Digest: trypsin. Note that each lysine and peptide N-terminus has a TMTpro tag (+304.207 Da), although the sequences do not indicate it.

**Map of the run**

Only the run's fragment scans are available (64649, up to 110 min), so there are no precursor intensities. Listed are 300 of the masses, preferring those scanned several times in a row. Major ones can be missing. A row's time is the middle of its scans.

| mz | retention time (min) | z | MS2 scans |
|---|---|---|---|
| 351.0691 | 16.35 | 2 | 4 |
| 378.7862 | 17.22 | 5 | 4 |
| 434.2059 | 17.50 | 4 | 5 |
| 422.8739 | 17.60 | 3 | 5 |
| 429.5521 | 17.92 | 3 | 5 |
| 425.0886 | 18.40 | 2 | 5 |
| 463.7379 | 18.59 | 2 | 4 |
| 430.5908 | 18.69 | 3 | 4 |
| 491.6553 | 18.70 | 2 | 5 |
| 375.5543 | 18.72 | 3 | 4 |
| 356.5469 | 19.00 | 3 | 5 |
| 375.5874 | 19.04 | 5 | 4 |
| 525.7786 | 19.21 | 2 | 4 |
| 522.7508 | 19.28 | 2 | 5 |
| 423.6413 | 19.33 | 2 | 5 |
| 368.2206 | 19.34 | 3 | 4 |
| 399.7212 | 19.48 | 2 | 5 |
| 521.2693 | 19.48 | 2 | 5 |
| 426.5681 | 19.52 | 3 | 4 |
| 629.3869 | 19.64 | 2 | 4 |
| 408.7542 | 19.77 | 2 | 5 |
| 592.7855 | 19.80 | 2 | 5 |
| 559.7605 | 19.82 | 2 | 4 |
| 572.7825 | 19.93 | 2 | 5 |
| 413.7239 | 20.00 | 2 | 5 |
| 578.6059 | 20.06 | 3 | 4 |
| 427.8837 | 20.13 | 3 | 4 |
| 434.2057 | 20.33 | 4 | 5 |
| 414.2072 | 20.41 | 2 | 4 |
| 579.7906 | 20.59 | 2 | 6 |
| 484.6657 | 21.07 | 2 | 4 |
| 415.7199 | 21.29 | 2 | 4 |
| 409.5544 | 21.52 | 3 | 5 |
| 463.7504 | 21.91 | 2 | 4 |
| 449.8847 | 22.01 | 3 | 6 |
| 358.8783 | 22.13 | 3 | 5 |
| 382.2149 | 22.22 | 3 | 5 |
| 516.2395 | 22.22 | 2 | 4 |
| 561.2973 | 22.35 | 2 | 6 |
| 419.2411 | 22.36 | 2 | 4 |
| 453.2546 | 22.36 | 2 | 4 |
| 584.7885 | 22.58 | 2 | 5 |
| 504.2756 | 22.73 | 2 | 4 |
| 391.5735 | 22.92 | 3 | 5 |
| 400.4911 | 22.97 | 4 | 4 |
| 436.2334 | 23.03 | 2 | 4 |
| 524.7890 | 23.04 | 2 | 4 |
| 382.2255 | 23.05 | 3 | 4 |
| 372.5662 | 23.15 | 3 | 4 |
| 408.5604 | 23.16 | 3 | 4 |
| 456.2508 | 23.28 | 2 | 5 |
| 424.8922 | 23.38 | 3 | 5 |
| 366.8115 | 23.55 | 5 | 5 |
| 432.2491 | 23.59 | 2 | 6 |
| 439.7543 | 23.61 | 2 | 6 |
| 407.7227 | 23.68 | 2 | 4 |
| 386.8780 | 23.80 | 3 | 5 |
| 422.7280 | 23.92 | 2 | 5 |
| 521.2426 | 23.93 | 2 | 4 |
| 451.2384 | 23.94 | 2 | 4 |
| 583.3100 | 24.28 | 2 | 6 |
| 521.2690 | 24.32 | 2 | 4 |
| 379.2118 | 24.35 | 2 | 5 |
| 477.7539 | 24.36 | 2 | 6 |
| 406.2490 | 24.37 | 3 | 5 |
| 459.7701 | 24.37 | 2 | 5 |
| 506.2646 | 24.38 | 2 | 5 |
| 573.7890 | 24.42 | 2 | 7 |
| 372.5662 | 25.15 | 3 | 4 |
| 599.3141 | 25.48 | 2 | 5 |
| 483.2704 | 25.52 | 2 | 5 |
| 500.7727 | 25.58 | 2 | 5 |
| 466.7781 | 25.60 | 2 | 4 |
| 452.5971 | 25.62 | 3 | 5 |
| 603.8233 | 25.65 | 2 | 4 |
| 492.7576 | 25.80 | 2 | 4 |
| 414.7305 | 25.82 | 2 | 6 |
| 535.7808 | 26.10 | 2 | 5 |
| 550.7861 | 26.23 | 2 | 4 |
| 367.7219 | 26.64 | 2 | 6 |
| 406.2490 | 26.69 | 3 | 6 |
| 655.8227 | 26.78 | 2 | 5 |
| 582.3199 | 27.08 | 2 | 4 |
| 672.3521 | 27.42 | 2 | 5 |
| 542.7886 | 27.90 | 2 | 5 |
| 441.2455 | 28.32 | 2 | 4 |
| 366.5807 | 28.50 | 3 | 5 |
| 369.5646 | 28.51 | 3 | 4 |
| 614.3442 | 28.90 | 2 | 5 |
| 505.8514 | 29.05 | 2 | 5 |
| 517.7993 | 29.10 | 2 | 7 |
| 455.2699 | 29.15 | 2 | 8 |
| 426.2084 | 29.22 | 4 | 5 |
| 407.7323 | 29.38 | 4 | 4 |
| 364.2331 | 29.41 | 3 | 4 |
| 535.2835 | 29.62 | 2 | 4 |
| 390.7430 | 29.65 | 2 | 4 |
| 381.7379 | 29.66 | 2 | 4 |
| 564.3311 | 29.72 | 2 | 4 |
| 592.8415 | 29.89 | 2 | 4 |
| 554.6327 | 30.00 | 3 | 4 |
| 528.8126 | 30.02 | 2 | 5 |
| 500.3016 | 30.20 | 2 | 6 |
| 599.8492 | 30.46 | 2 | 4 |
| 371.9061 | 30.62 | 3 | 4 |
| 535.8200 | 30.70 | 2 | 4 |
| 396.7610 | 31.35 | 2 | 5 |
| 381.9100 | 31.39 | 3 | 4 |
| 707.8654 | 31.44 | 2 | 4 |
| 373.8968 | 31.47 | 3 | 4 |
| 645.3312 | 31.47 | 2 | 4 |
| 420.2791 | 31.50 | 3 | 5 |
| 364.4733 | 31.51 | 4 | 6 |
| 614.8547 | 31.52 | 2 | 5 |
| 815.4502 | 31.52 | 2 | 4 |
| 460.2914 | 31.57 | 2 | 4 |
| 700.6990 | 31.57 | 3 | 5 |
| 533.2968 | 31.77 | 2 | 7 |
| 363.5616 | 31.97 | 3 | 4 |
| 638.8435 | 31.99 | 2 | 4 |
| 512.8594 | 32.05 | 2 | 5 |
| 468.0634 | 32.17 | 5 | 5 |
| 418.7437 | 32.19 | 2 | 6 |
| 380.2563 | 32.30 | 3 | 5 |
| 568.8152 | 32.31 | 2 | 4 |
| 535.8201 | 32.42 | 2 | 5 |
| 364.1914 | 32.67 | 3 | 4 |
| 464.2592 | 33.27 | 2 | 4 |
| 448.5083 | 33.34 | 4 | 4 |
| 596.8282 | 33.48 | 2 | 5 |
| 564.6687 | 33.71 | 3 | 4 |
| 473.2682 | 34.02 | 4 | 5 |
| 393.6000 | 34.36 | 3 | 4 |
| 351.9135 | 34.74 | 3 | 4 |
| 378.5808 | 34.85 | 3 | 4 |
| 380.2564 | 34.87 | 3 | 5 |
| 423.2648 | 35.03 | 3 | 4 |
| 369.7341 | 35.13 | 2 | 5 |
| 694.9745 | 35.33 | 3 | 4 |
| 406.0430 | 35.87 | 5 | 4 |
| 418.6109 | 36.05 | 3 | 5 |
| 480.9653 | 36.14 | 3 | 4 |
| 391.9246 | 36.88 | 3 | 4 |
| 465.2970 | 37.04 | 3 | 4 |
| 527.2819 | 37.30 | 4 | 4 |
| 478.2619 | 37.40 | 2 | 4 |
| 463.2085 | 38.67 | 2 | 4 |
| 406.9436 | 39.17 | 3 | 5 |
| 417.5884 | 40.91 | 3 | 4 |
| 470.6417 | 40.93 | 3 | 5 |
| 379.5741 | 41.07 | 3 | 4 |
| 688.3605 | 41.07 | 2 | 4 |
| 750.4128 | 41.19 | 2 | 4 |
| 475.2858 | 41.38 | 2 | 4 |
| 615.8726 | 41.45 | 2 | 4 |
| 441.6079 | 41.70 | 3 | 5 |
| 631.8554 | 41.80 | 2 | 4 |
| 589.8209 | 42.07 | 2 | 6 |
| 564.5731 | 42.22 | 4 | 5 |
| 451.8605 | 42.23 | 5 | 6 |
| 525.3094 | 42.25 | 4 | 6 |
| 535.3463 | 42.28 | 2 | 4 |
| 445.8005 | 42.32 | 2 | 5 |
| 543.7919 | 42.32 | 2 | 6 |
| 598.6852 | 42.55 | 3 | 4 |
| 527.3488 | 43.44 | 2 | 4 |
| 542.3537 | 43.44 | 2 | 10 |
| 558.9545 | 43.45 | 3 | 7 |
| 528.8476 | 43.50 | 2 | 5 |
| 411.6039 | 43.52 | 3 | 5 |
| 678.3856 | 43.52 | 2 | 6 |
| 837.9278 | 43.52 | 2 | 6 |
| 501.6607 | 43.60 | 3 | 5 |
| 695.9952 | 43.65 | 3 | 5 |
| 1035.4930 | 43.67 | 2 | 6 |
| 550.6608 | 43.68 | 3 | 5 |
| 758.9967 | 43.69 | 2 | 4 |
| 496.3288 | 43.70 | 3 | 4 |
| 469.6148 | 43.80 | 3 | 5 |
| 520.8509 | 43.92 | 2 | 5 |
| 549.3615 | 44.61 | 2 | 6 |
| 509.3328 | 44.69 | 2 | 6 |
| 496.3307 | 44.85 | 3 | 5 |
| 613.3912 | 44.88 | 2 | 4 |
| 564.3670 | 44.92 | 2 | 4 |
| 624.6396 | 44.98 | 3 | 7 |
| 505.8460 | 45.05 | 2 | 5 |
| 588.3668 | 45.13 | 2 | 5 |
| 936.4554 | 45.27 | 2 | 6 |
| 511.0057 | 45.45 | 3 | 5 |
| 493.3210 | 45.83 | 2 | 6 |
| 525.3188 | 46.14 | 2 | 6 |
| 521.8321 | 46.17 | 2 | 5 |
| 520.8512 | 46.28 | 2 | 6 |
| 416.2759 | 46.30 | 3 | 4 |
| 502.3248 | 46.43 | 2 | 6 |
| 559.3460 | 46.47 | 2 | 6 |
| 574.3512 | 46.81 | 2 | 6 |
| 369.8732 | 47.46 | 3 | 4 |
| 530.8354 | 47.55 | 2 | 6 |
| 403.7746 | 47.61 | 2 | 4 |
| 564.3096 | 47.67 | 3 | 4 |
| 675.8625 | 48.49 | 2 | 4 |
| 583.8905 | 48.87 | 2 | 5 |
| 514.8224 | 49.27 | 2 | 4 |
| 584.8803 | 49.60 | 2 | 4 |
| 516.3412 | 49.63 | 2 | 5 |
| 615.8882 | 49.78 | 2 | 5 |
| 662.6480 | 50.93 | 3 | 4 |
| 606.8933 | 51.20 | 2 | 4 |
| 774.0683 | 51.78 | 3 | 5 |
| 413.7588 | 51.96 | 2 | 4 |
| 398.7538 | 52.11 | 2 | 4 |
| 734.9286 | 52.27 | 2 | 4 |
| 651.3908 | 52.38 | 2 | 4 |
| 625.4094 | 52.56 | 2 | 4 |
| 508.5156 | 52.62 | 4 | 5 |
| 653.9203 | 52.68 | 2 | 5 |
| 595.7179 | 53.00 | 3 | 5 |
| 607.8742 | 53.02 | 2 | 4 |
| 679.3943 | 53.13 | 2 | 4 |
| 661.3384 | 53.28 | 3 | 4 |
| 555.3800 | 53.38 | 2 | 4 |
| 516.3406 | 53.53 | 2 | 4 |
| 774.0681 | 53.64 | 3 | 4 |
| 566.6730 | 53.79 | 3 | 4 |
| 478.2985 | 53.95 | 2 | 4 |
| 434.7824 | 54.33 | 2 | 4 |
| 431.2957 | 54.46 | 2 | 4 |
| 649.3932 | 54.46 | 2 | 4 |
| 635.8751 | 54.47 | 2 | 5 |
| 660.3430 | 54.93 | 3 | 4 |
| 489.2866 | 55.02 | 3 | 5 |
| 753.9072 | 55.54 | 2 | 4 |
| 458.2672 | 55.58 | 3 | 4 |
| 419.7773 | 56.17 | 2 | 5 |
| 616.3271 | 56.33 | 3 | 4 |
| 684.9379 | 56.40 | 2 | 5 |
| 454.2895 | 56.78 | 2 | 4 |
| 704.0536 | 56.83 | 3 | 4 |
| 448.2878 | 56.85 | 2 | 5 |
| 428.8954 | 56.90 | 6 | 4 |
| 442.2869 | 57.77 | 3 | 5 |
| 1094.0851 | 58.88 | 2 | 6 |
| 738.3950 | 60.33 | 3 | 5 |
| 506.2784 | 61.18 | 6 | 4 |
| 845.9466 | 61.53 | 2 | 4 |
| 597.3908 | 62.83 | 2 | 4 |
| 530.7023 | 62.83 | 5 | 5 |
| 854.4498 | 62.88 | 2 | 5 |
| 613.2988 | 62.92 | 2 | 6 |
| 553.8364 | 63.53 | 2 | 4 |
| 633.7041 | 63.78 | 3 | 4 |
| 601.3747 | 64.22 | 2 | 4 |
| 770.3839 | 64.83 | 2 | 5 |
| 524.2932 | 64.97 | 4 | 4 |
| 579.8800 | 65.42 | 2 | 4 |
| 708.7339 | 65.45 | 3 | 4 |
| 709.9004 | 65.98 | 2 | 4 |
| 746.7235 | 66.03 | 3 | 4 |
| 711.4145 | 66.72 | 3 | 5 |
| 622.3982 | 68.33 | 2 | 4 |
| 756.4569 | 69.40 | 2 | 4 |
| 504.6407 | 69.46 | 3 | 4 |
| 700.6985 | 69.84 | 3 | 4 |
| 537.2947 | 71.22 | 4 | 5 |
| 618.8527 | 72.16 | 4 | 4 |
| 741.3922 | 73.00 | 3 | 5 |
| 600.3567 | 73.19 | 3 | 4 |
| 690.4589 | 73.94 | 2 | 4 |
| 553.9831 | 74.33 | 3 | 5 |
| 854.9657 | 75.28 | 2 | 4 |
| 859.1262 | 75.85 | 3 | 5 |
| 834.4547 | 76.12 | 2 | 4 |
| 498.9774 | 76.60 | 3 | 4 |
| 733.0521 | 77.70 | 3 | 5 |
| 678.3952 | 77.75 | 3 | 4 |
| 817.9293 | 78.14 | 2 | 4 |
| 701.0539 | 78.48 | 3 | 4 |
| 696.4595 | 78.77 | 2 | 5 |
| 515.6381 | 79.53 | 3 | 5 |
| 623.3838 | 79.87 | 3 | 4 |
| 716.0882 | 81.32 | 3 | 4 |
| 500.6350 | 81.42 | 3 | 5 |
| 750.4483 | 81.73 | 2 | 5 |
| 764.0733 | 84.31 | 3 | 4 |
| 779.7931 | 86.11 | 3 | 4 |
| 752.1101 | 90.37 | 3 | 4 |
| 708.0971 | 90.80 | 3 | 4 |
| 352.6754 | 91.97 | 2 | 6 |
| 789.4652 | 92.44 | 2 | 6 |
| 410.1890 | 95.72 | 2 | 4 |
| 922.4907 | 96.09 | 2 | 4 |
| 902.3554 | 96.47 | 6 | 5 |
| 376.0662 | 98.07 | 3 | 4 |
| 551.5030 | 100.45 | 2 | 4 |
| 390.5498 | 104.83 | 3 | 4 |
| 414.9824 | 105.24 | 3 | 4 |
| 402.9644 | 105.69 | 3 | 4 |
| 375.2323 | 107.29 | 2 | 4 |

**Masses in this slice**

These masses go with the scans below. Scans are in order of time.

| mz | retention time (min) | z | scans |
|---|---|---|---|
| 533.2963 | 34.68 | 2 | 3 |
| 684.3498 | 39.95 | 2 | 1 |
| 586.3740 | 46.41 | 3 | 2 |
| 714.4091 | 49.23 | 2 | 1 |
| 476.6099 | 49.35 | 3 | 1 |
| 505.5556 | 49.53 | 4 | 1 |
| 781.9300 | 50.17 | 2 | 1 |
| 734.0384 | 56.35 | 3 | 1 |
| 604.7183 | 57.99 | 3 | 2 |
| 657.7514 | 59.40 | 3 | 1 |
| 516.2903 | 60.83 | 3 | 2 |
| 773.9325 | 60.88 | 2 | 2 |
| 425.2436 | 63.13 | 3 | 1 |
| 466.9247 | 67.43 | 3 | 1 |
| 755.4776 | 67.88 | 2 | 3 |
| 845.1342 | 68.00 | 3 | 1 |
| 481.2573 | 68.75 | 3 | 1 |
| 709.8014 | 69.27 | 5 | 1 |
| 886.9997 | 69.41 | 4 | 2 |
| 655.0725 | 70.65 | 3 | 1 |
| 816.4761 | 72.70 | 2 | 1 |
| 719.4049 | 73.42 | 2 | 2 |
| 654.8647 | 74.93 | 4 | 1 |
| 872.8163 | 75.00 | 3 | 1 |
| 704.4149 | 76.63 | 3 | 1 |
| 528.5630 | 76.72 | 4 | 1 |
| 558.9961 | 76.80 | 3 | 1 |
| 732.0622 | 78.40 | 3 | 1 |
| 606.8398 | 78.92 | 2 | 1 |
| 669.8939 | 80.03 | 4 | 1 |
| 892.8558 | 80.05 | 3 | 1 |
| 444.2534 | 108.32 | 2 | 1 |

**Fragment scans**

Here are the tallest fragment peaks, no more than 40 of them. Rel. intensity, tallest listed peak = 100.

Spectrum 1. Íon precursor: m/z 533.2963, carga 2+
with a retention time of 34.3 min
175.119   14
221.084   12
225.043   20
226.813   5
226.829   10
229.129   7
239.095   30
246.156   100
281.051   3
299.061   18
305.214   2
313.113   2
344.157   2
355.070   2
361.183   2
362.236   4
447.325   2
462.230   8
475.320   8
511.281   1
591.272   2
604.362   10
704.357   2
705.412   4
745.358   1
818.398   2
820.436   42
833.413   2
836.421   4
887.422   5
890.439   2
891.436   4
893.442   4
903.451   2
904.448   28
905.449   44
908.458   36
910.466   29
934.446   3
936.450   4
Labelled peaks:
| m/z | ion |
|---|---|
| 175.119 | y1 +R |
| 246.156 | y2 +A |
| 361.183 | y3 +D |
| 462.230 | y4 +T |
| 591.272 | y5 +E |
| 704.357 | y6 +L |
| 362.236 | b1 +G |
| 475.320 | b2 +L |
| 604.362 | b3 +E |
| 705.412 | b4 +T |
| 820.436 | b5 +D |
| 229.129 | y2-NH3 |
| 344.157 | y3-NH3 |
| 447.325 | a2 |
| 305.214 | intact tag |
Leading candidate: GLETDAR, probability 99%

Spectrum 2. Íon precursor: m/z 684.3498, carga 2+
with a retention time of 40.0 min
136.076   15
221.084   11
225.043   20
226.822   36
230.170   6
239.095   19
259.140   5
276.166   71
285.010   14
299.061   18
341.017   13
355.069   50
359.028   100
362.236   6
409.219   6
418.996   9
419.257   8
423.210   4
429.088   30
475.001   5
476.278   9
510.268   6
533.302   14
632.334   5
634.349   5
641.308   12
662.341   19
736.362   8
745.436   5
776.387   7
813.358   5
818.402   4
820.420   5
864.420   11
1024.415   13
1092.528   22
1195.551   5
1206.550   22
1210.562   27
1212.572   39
Labelled peaks:
| m/z | ion |
|---|---|
| 276.166 | y2 +TR |
| 632.334 | y5 +QID |
| 818.402 | y7 +GE |
| 419.257 | b1 +N |
| 736.362 | b4 +MGE |
| 864.420 | b5 +Q |
| 1092.528 | b7 +ID |
| 259.140 | y2-NH3 |
Leading candidate: NMGEQIDTR, probability 99%

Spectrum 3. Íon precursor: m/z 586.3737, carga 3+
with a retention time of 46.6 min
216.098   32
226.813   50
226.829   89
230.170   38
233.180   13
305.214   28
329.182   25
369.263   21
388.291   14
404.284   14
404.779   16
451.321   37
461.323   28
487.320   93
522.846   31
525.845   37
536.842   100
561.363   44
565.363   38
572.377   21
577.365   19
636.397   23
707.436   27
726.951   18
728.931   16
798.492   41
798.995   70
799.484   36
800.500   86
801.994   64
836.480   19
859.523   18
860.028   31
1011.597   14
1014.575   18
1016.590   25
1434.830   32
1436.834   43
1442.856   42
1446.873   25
Labelled peaks:
| m/z | ion |
|---|---|
| 451.321 | y1 +K |
| 565.363 | y3 +GG |
| 636.397 | y4 +A |
| 707.436 | y5 +A |
| 836.480 | y6 +E |
| 369.263 | b1++ +K |
| 404.779 | b2++ +A |
| 461.323 | b3++ +I |
| 525.845 | b4++ +E |
| 561.363 | b5++ +A |
| 305.214 | intact tag |
Leading candidate: KAIEAAGGK, probability 99%

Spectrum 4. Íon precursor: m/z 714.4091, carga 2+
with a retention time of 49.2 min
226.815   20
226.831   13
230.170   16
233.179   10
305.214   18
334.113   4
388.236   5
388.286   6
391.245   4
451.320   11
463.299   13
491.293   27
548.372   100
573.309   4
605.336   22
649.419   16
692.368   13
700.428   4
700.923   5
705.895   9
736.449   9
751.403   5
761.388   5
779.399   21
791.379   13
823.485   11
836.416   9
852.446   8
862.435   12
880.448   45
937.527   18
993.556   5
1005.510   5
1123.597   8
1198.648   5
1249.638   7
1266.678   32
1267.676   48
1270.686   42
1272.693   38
Labelled peaks:
| m/z | ion |
|---|---|
| 451.320 | y1 +K |
| 548.372 | y2 +P |
| 649.419 | y3 +T |
| 736.449 | y4 +S |
| 823.485 | y5 +S |
| 937.527 | y6 +N |
| 491.293 | b1 +W |
| 605.336 | b2 +N |
| 692.368 | b3 +S |
| 779.399 | b4 +S |
| 880.448 | b5 +T |
| 761.388 | b4-H2O |
| 862.435 | b5-H2O |
| 463.299 | a1 |
| 751.403 | a4 |
| 705.895 | prec-NH3++ |
| 305.214 | intact tag |
Leading candidate: WNSSTPK, probability 99%

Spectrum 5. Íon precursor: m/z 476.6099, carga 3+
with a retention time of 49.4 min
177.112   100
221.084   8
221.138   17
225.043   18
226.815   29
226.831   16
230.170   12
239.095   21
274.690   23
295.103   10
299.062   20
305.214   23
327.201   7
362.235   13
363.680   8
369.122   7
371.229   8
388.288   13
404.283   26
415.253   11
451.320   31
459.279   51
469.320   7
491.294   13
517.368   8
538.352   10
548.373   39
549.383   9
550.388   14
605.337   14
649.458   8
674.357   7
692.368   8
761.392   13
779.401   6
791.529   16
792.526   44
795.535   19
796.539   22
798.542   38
Same neutral mass as scan 4, at another charge and at about the same time. The peaks in common include that scan's b1, b2, b3, b4, y1 and y2.
Labelled peaks:
| m/z | ion |
|---|---|
| 451.320 | y1 +K |
| 548.373 | y2 +P |
| 274.690 | y2++ |
| 491.294 | b1 +W |
| 605.337 | b2 +N |
| 692.368 | b3 +S |
| 779.401 | b4 +S |
| 674.357 | b3-H2O |
| 761.392 | b4-H2O |
| 305.214 | intact tag |
Leading candidate: WNSSTPK, probability 99%

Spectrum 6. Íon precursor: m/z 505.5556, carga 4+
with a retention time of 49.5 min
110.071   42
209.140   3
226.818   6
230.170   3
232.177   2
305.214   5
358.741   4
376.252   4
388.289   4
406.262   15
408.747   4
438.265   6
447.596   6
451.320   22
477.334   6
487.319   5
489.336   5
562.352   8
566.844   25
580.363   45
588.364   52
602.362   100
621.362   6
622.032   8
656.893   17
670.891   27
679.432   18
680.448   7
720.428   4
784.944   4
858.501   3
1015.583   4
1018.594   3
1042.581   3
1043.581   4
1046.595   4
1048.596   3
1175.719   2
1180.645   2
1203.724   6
Labelled peaks:
| m/z | ion |
|---|---|
| 451.320 | y1 +K |
| 580.363 | y2 +E |
| 679.432 | y3 +V |
| 408.747 | y4++ +H |
| 376.252 | b1 +A |
| 489.336 | b2 +L |
| 358.741 | b4++ +AR |
| 566.844 | b8++ |
| 1203.724 | b9 +A |
| 602.362 | b9++ |
| 670.891 | b10++ +H |
| 447.596 | b10+++ |
| 720.428 | b11++ +V |
| 784.944 | b12++ +E |
| 562.352 | y2-H2O |
| 1175.719 | a9 |
| 110.071 | immonium H |
| 305.214 | intact tag |
Leading candidate: ALARPYVGAHVEK, probability 99%

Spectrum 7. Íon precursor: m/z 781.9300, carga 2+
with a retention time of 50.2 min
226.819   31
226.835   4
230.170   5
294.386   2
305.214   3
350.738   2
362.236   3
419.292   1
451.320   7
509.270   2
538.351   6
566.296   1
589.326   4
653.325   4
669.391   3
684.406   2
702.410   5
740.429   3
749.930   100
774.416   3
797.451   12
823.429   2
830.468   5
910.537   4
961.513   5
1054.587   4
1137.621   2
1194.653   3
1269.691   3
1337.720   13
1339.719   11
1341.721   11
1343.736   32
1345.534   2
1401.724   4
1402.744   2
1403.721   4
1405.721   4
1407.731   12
Labelled peaks:
| m/z | ion |
|---|---|
| 451.320 | y1 +K |
| 538.351 | y2 +S |
| 669.391 | y3 +M |
| 740.429 | y4 +A |
| 797.451 | y5 +G |
| 910.537 | y6 +L |
| 1054.587 | y8 +GS |
| 362.236 | b1 +G |
| 509.270 | b2 +M(+15.99) |
| 566.296 | b3 +G |
| 653.325 | b4 +S |
| 823.429 | b6 +LG |
| 1137.621 | y9-CH4SO |
| 589.326 | b4-CH4SO |
| 702.410 | b5-CH4SO |
| 830.468 | b7-CH4SO |
| 961.513 | b8-CH4SO |
| 749.930 | prec-CH4SO++ |
| 305.214 | intact tag |
Leading candidate: GM(+15.99)GSLGAMSK, probability 99%

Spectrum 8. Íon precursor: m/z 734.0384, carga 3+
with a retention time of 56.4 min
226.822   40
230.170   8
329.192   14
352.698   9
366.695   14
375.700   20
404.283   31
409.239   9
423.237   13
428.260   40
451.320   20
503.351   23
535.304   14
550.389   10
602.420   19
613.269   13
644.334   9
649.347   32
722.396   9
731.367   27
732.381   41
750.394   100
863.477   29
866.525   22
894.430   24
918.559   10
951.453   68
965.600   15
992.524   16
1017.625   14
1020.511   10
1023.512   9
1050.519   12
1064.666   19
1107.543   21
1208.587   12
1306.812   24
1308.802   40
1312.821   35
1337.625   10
Labelled peaks:
| m/z | ion |
|---|---|
| 329.192 | y3 +GPR |
| 428.260 | y4 +V |
| 644.334 | y6 +TD |
| 731.367 | y7 +S |
| 894.430 | y8 +Y |
| 951.453 | y9 +G |
| 1050.519 | y10 +V |
| 1107.543 | y11 +G |
| 1208.587 | y12 +T |
| 1337.625 | y13 +E |
| 535.304 | b2 +TE |
| 649.347 | b3 +N |
| 750.394 | b4 +T |
| 863.477 | b5 +I |
| 992.524 | b6 +E |
| 732.381 | b4-H2O |
| 722.396 | a4 |
Leading candidate: TENTIETGVGYSTDVGPR, probability 99%
Apparently also in the isolation window: VVVGSTAVK (2+), giving y1 451.320, b2 503.351, y2 550.389, b3 602.420, y6 866.525, b7 918.559, b8 1017.625, y8 1064.666

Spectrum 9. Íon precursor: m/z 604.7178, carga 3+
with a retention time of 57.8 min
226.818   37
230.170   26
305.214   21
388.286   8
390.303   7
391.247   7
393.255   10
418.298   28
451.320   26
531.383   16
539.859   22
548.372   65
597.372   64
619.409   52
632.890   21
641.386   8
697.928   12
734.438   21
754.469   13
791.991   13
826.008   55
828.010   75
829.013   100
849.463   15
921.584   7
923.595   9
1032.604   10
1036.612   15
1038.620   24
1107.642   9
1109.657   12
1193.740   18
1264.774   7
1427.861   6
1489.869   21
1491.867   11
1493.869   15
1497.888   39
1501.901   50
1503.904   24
Labelled peaks:
| m/z | ion |
|---|---|
| 451.320 | y1 +K |
| 548.372 | y2 +P |
| 619.409 | y3 +A |
| 734.438 | y4 +D |
| 849.463 | y5 +D |
| 641.386 | y6++ +K |
| 697.928 | y7++ +L |
| 418.298 | b1 +L |
| 531.383 | b2 +L |
| 539.859 | b4++ +KD |
| 1193.740 | b5 +D |
| 597.372 | b5++ |
| 1264.774 | b6 +A |
| 632.890 | b6++ |
| 390.303 | a1 |
| 305.214 | intact tag |
Leading candidate: LLKDDAPK, probability 99%

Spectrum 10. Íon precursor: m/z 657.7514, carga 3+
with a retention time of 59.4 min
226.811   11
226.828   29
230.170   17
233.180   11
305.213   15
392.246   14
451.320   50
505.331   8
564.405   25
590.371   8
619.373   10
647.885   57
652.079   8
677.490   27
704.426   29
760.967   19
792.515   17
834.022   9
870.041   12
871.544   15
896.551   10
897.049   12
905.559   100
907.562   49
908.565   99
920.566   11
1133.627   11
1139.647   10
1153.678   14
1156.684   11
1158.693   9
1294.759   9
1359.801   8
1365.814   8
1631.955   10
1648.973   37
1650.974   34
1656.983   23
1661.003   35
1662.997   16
Labelled peaks:
| m/z | ion |
|---|---|
| 451.320 | y1 +K |
| 564.405 | y2 +I |
| 677.490 | y3 +I |
| 792.515 | y4 +D |
| 920.566 | y5 +Q |
| 392.246 | b1 +S |
| 505.331 | b2 +I |
| 619.373 | b3 +N |
| 590.371 | b5++ +KQ |
| 1294.759 | b6 +D |
| 647.885 | b6++ |
| 704.426 | b7++ +I |
| 760.967 | b8++ +I |
| 652.079 | prec-NH3+++ |
| 305.213 | intact tag |
Leading candidate: SINKQDIIK, probability 99%

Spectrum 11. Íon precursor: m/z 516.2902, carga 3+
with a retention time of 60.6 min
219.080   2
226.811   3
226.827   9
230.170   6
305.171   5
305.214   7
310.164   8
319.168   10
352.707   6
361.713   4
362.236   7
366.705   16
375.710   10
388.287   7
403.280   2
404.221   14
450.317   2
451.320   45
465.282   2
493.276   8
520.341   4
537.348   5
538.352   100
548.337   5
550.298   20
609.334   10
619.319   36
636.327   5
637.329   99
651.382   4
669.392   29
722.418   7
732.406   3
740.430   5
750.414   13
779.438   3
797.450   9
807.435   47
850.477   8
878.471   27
Compared with scan 7, the neutral mass is about 16.00 Da lighter. Recurring here: that scan's b1, y1, y2, y3, y4 and y5. Shifted by that mass: that scan's b2 to 493.276, b3 to 550.298, b4 to 637.329, b6 to 807.435.
Labelled peaks:
| m/z | ion |
|---|---|
| 451.320 | y1 +K |
| 538.352 | y2 +S |
| 669.392 | y3 +M |
| 740.430 | y4 +A |
| 797.450 | y5 +G |
| 362.236 | b1 +G |
| 493.276 | b2 +M |
| 550.298 | b3 +G |
| 637.329 | b4 +S |
| 750.414 | b5 +L |
| 807.435 | b6 +G |
| 878.471 | b7 +A |
| 520.341 | y2-H2O |
| 651.382 | y3-H2O |
| 722.418 | y4-H2O |
| 361.713 | y4-H2O++ |
| 779.438 | y5-H2O |
| 619.319 | b4-H2O |
| 732.406 | b5-H2O |
| 465.282 | a2 |
| 609.334 | a4 |
| 850.477 | a7 |
| 219.080 | internal MS |
| 305.214 | intact tag |
Leading candidate: GMGSLGAMSK, probability 99%

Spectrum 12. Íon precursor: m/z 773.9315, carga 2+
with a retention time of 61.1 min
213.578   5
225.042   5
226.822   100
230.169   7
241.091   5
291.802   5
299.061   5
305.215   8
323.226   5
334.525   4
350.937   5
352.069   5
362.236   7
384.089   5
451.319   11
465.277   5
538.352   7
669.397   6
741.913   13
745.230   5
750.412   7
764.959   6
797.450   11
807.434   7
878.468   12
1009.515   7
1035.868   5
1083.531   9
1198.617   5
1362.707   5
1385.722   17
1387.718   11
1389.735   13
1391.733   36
The same neutral mass as scan 11, in a different charge state and at about the same time. Shared peaks include scan 11's b1, b5, b6, b7, y1, y2, y3 and y5.
Labelled peaks:
| m/z | ion |
|---|---|
| 451.319 | y1 +K |
| 538.352 | y2 +S |
| 669.397 | y3 +M |
| 797.450 | y5 +GA |
| 362.236 | b1 +G |
| 750.412 | b5 |
| 807.434 | b6 +G |
| 878.468 | b7 +A |
| 1009.515 | b8 +M |
| 465.277 | a2 |
| 305.215 | intact tag |
Leading candidate: GMGSLGAMSK, probability 99%

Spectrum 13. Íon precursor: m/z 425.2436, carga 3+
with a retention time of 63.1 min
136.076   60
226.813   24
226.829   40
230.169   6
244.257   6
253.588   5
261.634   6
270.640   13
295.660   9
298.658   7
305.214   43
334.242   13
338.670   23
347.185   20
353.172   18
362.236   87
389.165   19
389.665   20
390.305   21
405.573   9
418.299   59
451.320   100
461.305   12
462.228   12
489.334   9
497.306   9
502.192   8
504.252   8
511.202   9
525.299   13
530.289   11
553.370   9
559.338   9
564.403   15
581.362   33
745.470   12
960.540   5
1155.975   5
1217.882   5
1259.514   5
Labelled peaks: nothing assigned
Leading candidate: none found

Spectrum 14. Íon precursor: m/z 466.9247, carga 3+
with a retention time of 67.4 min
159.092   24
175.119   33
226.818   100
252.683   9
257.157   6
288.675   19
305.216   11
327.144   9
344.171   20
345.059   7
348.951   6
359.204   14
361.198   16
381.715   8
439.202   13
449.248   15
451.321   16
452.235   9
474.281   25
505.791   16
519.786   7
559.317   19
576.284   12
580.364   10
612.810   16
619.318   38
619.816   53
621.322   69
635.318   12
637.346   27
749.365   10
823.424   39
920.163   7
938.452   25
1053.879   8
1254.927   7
Labelled peaks:
| m/z | ion |
|---|---|
| 175.119 | y1 +R |
| 361.198 | y2 +W |
| 474.281 | y3 +I |
| 637.346 | y4 +Y |
| 823.424 | y5 +W |
| 938.452 | y6 +D |
| 288.675 | b2++ +RD |
| 381.715 | b3++ +W |
| 519.786 | b5++ +YI |
| 344.171 | y2-NH3 |
| 559.317 | b2-NH3 |
| 159.092 | immonium W |
| 305.216 | intact tag |
Leading candidate: RDWYIWR, probability 99%

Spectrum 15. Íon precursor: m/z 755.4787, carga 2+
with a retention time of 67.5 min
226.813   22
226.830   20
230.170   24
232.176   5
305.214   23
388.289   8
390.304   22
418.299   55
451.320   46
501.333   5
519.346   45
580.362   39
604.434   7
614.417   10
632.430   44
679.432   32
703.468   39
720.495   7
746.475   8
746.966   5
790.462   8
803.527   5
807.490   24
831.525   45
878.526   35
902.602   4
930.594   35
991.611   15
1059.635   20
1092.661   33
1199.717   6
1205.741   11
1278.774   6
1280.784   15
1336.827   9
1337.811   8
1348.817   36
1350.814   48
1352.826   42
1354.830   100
Labelled peaks:
| m/z | ion |
|---|---|
| 451.320 | y1 +K |
| 580.362 | y2 +E |
| 679.432 | y3 +V |
| 807.490 | y4 +Q |
| 878.526 | y5 +A |
| 991.611 | y6 +L |
| 1092.661 | y7 +T |
| 418.299 | b1 +L |
| 519.346 | b2 +T |
| 632.430 | b3 +L |
| 703.468 | b4 +A |
| 831.525 | b5 +Q |
| 930.594 | b6 +V |
| 1059.635 | b7 +E |
| 790.462 | y4-NH3 |
| 501.333 | b2-H2O |
| 614.417 | b3-H2O |
| 390.304 | a1 |
| 604.434 | a3 |
| 803.527 | a5 |
| 902.602 | a6 |
| 746.475 | prec-H2O++ |
| 746.966 | prec-NH3++ |
| 305.214 | intact tag |
Leading candidate: LTLAQVEK, probability 99%

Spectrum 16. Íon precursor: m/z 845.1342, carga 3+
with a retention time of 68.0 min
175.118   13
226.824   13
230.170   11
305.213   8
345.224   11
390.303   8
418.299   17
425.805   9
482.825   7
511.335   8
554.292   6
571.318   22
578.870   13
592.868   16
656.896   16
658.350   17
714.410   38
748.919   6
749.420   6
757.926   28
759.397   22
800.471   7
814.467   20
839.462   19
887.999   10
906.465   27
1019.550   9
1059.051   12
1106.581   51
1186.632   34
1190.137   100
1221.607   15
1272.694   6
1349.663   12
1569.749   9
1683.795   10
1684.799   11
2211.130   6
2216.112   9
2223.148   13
Labelled peaks:
| m/z | ion |
|---|---|
| 175.118 | y1 +R |
| 345.224 | y3 +VA |
| 571.318 | y5 +PE |
| 658.350 | y6 +S |
| 759.397 | y7 +T |
| 906.465 | y8 +F |
| 1019.550 | y9 +L |
| 1106.581 | y10 +S |
| 1221.607 | y11 +D |
| 1349.663 | y12 +Q |
| 1569.749 | y14 +GY |
| 1683.795 | y15 +N |
| 418.299 | b1 +L |
| 425.805 | b2++ +K |
| 482.825 | b3++ +N |
| 511.335 | b4++ +G |
| 592.868 | b5++ +Y |
| 656.896 | b6++ +Q |
| 714.410 | b7++ +D |
| 757.926 | b8++ +S |
| 814.467 | b9++ +L |
| 887.999 | b10++ +F |
| 554.292 | y5-NH3 |
| 748.919 | b8-H2O++ |
| 390.303 | a1 |
| 839.462 | prec-NH3+++ |
| 305.213 | intact tag |
| 749.420 | b8-H2O++ 13C |
| 1684.799 | y15 13C |
Leading candidate: LKNGYQDSLFTSPEVAR, probability 99%

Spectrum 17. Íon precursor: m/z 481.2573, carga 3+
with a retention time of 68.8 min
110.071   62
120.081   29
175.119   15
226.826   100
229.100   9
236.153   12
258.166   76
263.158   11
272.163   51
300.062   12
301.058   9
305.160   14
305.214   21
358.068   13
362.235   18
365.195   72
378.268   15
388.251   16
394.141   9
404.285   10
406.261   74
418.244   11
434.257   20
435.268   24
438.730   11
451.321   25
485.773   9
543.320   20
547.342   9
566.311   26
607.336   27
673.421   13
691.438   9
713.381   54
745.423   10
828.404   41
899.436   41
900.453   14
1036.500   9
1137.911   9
Labelled peaks:
| m/z | ion |
|---|---|
| 175.119 | y1 +R |
| 435.268 | y3 +LF |
| 566.311 | y4 +M |
| 713.381 | y5 +F |
| 828.404 | y6 +D |
| 899.436 | y7 +A |
| 1036.500 | y8 +H |
| 406.261 | b1 +T |
| 543.320 | b2 +H |
| 272.163 | b2++ |
| 365.195 | b4++ +AD |
| 438.730 | b5++ +F |
| 305.160 | y2-NH3 |
| 418.244 | y3-NH3 |
| 263.158 | b2-H2O++ |
| 378.268 | a1 |
| 394.141 | internal DFM |
| 110.071 | immonium H |
| 120.081 | immonium F |
| 305.214 | intact tag |
Leading candidate: THADFMLFR, probability 99%

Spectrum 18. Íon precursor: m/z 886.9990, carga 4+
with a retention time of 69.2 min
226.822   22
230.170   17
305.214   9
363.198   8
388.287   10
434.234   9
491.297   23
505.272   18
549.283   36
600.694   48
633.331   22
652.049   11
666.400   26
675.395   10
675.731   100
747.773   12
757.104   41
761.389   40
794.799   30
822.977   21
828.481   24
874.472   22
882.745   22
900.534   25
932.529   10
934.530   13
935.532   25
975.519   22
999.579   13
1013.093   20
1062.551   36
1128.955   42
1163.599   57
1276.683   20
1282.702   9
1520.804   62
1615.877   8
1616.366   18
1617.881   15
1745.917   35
Labelled peaks:
| m/z | ion |
|---|---|
| 363.198 | y3 +STR |
| 434.234 | y4 +A |
| 505.272 | y5 +A |
| 633.331 | y6 +Q |
| 761.389 | y7 +Q |
| 874.472 | y8 +L |
| 975.519 | y9 +T |
| 1062.551 | y10 +S |
| 1163.599 | y11 +T |
| 1276.683 | y12 +I |
| 1520.804 | y14 +PF |
| 1745.917 | y17 +PGA |
| 1282.702 | y22++ |
| 999.579 | y23+++ +K |
| 549.283 | b2 +ED |
| 491.297 | b3++ +K |
| 900.534 | b8++ |
| 600.694 | b8+++ |
| 652.049 | b10+++ +PG |
| 1013.093 | b11++ +A |
| 675.731 | b11+++ |
| 757.104 | b13+++ +PF |
| 794.799 | b14+++ +I |
| 828.481 | b15+++ +T |
| 882.745 | prec-NH3++++ |
| 305.214 | intact tag |
Leading candidate: EDKPTTSKPGAPFITSTLQQAASTR, probability 99%

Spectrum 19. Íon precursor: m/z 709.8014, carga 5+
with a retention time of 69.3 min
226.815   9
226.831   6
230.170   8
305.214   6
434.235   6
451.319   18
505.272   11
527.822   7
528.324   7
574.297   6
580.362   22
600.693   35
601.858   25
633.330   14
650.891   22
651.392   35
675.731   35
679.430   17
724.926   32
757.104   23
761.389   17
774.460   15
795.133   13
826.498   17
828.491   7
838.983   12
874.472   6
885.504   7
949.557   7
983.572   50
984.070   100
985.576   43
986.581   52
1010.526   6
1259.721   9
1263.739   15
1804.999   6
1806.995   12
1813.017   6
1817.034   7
Same neutral mass as scan 18, in a different charge state and at about the same time. Recurring here: scan 18's b8+++, b11+++, b13+++, y4, y5, y6, y7 and y8.
Labelled peaks:
| m/z | ion |
|---|---|
| 434.235 | y4 |
| 505.272 | y5 +A |
| 633.330 | y6 +Q |
| 761.389 | y7 +Q |
| 874.472 | y8 +L |
| 600.693 | b8+++ |
| 675.731 | b11+++ +PGA |
| 757.104 | b13+++ +PF |
| 305.214 | intact tag |
Leading candidate: EDKPTTSKPGAPFITSTLQQAASTR, probability 90%

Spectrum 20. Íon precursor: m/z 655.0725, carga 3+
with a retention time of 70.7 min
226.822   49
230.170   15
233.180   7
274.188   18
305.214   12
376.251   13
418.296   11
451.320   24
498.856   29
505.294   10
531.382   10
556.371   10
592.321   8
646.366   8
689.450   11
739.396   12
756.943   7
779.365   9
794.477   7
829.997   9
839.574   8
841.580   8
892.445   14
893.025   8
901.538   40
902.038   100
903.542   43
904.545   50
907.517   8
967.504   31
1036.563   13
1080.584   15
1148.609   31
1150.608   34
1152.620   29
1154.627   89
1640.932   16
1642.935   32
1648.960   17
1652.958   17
Labelled peaks:
| m/z | ion |
|---|---|
| 451.320 | y1 +K |
| 498.856 | y3++ +LK |
| 556.371 | y4++ +D |
| 794.477 | y8++ |
| 376.251 | b1 +A |
| 505.294 | b2 +E |
| 592.321 | b3 +S |
| 739.396 | b4 +F |
| 967.504 | b6 +ID |
| 1080.584 | b7 +L |
| 756.943 | b8++ +K |
| 305.214 | intact tag |
Leading candidate: AESFIDLKK, probability 99%

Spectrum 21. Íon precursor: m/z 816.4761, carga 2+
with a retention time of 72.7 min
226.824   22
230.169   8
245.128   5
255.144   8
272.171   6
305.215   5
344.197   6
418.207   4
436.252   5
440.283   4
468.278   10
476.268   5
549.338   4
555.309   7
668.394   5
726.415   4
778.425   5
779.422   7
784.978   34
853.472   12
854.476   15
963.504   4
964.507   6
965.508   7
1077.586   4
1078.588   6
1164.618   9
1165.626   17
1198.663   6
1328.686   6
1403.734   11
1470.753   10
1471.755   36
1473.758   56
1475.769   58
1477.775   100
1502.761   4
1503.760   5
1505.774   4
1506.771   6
Labelled peaks: nothing assigned
Leading candidate: none found

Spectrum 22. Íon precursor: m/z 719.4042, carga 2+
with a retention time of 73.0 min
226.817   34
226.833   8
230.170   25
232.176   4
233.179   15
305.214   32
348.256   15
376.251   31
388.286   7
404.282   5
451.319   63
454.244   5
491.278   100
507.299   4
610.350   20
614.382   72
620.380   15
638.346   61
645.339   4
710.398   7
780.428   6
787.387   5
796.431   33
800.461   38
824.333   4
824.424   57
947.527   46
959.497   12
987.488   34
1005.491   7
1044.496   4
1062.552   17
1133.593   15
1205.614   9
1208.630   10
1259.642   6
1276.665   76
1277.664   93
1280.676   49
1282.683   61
Labelled peaks: nothing assigned
Leading candidate: unidentified

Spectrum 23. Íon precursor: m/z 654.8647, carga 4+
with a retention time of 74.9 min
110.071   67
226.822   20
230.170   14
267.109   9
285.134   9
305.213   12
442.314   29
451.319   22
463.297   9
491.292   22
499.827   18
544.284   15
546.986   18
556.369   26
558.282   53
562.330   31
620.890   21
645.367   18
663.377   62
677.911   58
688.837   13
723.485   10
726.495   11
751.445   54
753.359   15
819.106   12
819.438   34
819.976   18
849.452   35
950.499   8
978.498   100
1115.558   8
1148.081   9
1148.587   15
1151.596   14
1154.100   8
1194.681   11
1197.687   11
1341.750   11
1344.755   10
Labelled peaks:
| m/z | ion |
|---|---|
| 451.319 | y1 +K |
| 442.314 | y2++ +K |
| 499.827 | y3++ +D |
| 556.369 | y4++ +L |
| 620.890 | y5++ +E |
| 677.911 | y6++ +N |
| 751.445 | y7++ +F |
| 819.976 | y8++ +H |
| 546.986 | y8+++ |
| 491.292 | b1 +W |
| 562.330 | b2 +A |
| 663.377 | b3 +T |
| 849.452 | b4 +W |
| 978.498 | b5 +E |
| 1115.558 | b6 +H |
| 558.282 | b6++ |
| 688.837 | b8++ +FN |
| 753.359 | b9++ +E |
| 645.367 | b3-H2O |
| 463.297 | a1 |
| 950.499 | a5 |
| 267.109 | internal EH |
| 285.134 | internal HF |
| 110.071 | immonium H |
| 305.213 | intact tag |
Leading candidate: WATWEHFNELDKK, probability 99%

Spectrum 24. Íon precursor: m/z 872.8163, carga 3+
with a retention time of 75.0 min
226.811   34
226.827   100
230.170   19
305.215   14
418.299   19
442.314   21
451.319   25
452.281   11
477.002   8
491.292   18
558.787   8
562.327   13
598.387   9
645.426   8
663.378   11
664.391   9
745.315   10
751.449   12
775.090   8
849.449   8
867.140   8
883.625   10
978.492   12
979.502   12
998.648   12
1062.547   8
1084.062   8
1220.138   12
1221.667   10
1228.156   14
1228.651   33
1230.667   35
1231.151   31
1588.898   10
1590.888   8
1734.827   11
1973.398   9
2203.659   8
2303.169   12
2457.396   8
Same neutral mass as scan 23, at another charge and at about the same time. The peaks in common include scan 23's b1, b2, b3, b4, b5, y1, y2++ and y7++.
Labelled peaks:
| m/z | ion |
|---|---|
| 451.319 | y1 +K |
| 883.625 | y2 +K |
| 442.314 | y2++ |
| 998.648 | y3 +D |
| 751.449 | y7++ |
| 491.292 | b1 +W |
| 562.327 | b2 +A |
| 663.378 | b3 +T |
| 849.449 | b4 +W |
| 978.492 | b5 +E |
| 867.140 | prec-NH3+++ |
| 305.215 | intact tag |
| 979.502 | b5 13C |
Leading candidate: WATWEHFNELDKK, probability 99%

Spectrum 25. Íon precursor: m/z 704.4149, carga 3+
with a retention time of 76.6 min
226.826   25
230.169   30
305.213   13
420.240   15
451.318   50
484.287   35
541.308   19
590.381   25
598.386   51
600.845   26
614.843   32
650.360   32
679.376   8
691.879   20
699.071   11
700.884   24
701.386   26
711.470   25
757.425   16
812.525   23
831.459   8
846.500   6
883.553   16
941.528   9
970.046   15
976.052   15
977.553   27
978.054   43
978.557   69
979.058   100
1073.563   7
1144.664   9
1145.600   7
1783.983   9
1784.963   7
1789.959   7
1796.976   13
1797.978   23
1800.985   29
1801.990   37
Labelled peaks:
| m/z | ion |
|---|---|
| 451.318 | y1 +K |
| 598.386 | y2 +F |
| 711.470 | y3 +L |
| 812.525 | y4 +T |
| 883.553 | y5 +A |
| 1144.664 | y7 +NF |
| 846.500 | y9++ +KD |
| 420.240 | b1 +D |
| 484.287 | b3++ +KD |
| 541.308 | b4++ +N |
| 614.843 | b5++ +F |
| 650.360 | b6++ +A |
| 700.884 | b7++ +T |
| 757.425 | b8++ +L |
| 691.879 | b7-H2O++ |
| 305.213 | intact tag |
| 701.386 | b7++ 13C |
Leading candidate: DKDNFATLFK, probability 99%

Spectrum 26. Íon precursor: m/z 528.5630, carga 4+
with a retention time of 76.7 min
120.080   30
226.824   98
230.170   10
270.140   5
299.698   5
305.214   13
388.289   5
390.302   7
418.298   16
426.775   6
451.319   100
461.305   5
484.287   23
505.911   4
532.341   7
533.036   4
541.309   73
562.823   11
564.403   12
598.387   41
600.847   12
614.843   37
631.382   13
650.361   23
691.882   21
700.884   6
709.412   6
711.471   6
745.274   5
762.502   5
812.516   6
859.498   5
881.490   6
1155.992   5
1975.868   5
Same neutral mass as scan 25, in a different charge state and at about the same time. Recurring here: that scan's b4++, b5++, b6++, b7++, y1, y2, y3 and y4.
Labelled peaks:
| m/z | ion |
|---|---|
| 451.319 | y1 +K |
| 598.387 | y2 +F |
| 299.698 | y2++ |
| 711.471 | y3 +L |
| 812.516 | y4 +T |
| 426.775 | b2++ +DK |
| 484.287 | b3++ +D |
| 541.309 | b4++ +N |
| 614.843 | b5++ +F |
| 650.361 | b6++ +A |
| 700.884 | b7++ +T |
| 691.882 | b7-H2O++ |
| 120.080 | immonium F |
| 305.214 | intact tag |
Leading candidate: DKDNFATLFK, probability 99%

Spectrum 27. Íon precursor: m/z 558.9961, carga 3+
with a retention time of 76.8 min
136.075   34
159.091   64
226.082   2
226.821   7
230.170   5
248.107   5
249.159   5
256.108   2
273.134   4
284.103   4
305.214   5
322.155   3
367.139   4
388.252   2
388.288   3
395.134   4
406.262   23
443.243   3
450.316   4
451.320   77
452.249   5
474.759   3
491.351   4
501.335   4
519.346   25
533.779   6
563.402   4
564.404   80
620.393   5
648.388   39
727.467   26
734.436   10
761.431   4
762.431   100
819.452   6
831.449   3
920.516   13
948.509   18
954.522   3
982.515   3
Labelled peaks:
| m/z | ion |
|---|---|
| 451.320 | y1 +K |
| 564.404 | y2 +L |
| 727.467 | y3 +Y |
| 406.262 | b1 +T |
| 519.346 | b2 +I |
| 648.388 | b3 +E |
| 762.431 | b4 +N |
| 948.509 | b5 +W |
| 501.335 | b2-H2O |
| 491.351 | a2 |
| 620.393 | a3 |
| 734.436 | a4 |
| 920.516 | a5 |
| 136.075 | immonium Y |
| 159.091 | immonium W |
| 305.214 | intact tag |
Leading candidate: TIENWYLK, probability 99%

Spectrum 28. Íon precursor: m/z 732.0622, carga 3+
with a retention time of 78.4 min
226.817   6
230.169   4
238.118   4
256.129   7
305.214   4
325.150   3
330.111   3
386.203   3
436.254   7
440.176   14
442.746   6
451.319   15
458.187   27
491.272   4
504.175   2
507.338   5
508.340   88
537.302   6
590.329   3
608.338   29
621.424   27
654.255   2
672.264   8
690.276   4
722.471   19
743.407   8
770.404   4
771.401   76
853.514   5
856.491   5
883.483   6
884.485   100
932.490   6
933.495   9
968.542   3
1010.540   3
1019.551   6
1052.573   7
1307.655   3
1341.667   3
Labelled peaks:
| m/z | ion |
|---|---|
| 451.319 | y1 +K |
| 508.340 | y2 +G |
| 621.424 | y3 +I |
| 722.471 | y4 +T |
| 853.514 | y5 +M |
| 968.542 | y6 +D |
| 436.254 | b1 +M |
| 537.302 | b2 +T |
| 608.338 | b3 +A |
| 771.401 | b4 +Y |
| 884.485 | b5 +L |
| 1052.573 | b7 +PA |
| 1341.667 | b10 +SSD |
| 590.329 | b3-H2O |
| 743.407 | a4 |
| 856.491 | a5 |
| 238.118 | internal PAS-H2O |
| 256.129 | internal PAS |
| 458.187 | internal PASSD |
| 305.214 | intact tag |
Leading candidate: MTAYLPASSDMTIGK, probability 99%

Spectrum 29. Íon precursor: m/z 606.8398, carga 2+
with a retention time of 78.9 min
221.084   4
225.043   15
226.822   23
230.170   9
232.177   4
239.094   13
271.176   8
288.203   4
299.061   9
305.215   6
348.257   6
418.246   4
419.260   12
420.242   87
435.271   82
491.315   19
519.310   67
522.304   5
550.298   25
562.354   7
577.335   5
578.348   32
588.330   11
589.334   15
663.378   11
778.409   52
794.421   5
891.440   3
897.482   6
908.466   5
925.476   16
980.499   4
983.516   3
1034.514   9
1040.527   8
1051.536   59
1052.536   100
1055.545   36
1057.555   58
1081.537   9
Labelled peaks:
| m/z | ion |
|---|---|
| 288.203 | y2 +LR |
| 435.271 | y3 +F |
| 794.421 | y6 +MID |
| 419.260 | b1 +N |
| 550.298 | b2 +M |
| 663.378 | b3 +I |
| 778.409 | b4 +D |
| 925.476 | b5 +F |
| 271.176 | y2-NH3 |
| 418.246 | y3-NH3 |
| 522.304 | a2 |
| 897.482 | a5 |
| 305.215 | intact tag |
Leading candidate: NMIDFLR, probability 99%

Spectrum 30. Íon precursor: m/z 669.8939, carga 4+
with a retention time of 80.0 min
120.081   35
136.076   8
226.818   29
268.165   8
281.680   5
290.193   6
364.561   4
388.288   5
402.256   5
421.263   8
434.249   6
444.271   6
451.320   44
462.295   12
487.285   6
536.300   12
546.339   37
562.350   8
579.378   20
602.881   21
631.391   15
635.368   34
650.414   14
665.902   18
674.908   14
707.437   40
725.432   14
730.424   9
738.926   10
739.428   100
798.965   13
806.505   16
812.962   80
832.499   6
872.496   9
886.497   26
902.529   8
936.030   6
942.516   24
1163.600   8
Labelled peaks:
| m/z | ion |
|---|---|
| 451.320 | y1 +K |
| 579.378 | y2 +Q |
| 290.193 | y2++ |
| 650.414 | y3 +A |
| 707.437 | y4 +G |
| 806.505 | y5 +V |
| 462.295 | b3++ +DKA |
| 546.339 | b5++ +PA |
| 602.881 | b6++ +L |
| 631.391 | b7++ +G |
| 674.908 | b8++ +S |
| 739.428 | b9++ +E |
| 812.962 | b10++ +F |
| 886.497 | b11++ +F |
| 936.030 | b12++ +V |
| 562.350 | y2-NH3 |
| 281.680 | y2-NH3++ |
| 665.902 | b8-H2O++ |
| 730.424 | b9-H2O++ |
| 120.081 | immonium F |
Leading candidate: DKAPALGSEFFVVGAQK, probability 99%
Apparently also in the isolation window: GSSVPIGYPVWNTGLR (3+), giving b3 536.300, b4 635.368, b7 902.529, y8 942.516

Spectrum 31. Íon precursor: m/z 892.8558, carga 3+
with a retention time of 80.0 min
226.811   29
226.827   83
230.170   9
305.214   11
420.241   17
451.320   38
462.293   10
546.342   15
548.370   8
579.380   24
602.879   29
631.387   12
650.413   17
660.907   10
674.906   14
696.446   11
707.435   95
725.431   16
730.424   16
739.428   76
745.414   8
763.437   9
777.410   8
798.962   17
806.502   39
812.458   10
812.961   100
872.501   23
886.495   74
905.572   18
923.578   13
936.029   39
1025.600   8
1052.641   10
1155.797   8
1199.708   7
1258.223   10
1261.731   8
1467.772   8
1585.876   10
The same neutral mass as scan 30, at another charge and at about the same time. Shared peaks include that scan's b10++, b11++, b12++, y1, y2, y3, y4 and y5.
Labelled peaks:
| m/z | ion |
|---|---|
| 451.320 | y1 +K |
| 579.380 | y2 +Q |
| 650.413 | y3 +A |
| 707.435 | y4 +G |
| 806.502 | y5 +V |
| 905.572 | y6 +V |
| 1052.641 | y7 +F |
| 1199.708 | y8 +F |
| 1585.876 | y12 |
| 420.241 | b1 +D |
| 923.578 | b3 +KA |
| 462.293 | b3++ |
| 546.342 | b5++ +PA |
| 602.879 | b6++ +L |
| 631.387 | b7++ +G |
| 674.906 | b8++ +S |
| 739.428 | b9++ +E |
| 812.961 | b10++ +F |
| 886.495 | b11++ +F |
| 936.029 | b12++ +V |
| 730.424 | b9-H2O++ |
| 305.214 | intact tag |
Leading candidate: DKAPALGSEFFVVGAQK, probability 99%

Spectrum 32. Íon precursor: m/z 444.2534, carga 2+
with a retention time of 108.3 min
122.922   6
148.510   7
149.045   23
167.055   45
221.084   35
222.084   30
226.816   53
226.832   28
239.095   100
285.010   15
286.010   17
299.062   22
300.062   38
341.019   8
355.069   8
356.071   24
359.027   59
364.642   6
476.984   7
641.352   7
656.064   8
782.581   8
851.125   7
Labelled peaks: nothing assigned
Leading candidate: no confident match

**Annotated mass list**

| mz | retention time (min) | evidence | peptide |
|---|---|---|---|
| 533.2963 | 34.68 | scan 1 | GLETDAR |
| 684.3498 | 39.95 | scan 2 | NMGEQIDTR |
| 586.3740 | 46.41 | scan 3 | KAIEAAGGK |
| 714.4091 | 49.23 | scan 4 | WNSSTPK |
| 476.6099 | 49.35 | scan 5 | WNSSTPK |
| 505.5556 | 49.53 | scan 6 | ALARPYVGAHVEK |
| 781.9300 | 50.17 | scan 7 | GM(+15.99)GSLGAMSK |
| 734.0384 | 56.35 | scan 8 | TENTIETGVGYSTDVGPR |
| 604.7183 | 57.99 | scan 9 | LLKDDAPK |
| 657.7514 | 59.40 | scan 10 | SINKQDIIK |
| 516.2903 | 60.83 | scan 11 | GMGSLGAMSK |
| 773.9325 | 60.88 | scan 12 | GMGSLGAMSK |
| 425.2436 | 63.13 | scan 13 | unknown |
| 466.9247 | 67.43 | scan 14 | RDWYIWR |
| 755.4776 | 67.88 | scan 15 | LTLAQVEK |
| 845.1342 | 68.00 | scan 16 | LKNGYQDSLFTSPEVAR |
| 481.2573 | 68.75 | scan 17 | THADFMLFR |
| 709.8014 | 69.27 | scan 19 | EDKPTTSKPGAPFITSTLQQAASTR |
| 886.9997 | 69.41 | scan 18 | EDKPTTSKPGAPFITSTLQQAASTR |
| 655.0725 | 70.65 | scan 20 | AESFIDLKK |
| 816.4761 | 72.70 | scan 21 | unknown |
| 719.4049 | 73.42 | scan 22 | unknown |
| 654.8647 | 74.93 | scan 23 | WATWEHFNELDKK |
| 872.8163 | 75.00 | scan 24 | WATWEHFNELDKK |
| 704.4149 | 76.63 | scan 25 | DKDNFATLFK |
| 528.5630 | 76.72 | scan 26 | DKDNFATLFK |
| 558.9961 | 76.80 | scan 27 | TIENWYLK |
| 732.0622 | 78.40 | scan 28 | MTAYLPASSDMTIGK |
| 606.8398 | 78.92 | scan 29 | NMIDFLR |
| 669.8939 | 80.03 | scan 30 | DKAPALGSEFFVVGAQK |
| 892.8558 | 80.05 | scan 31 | DKAPALGSEFFVVGAQK |
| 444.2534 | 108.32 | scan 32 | unknown |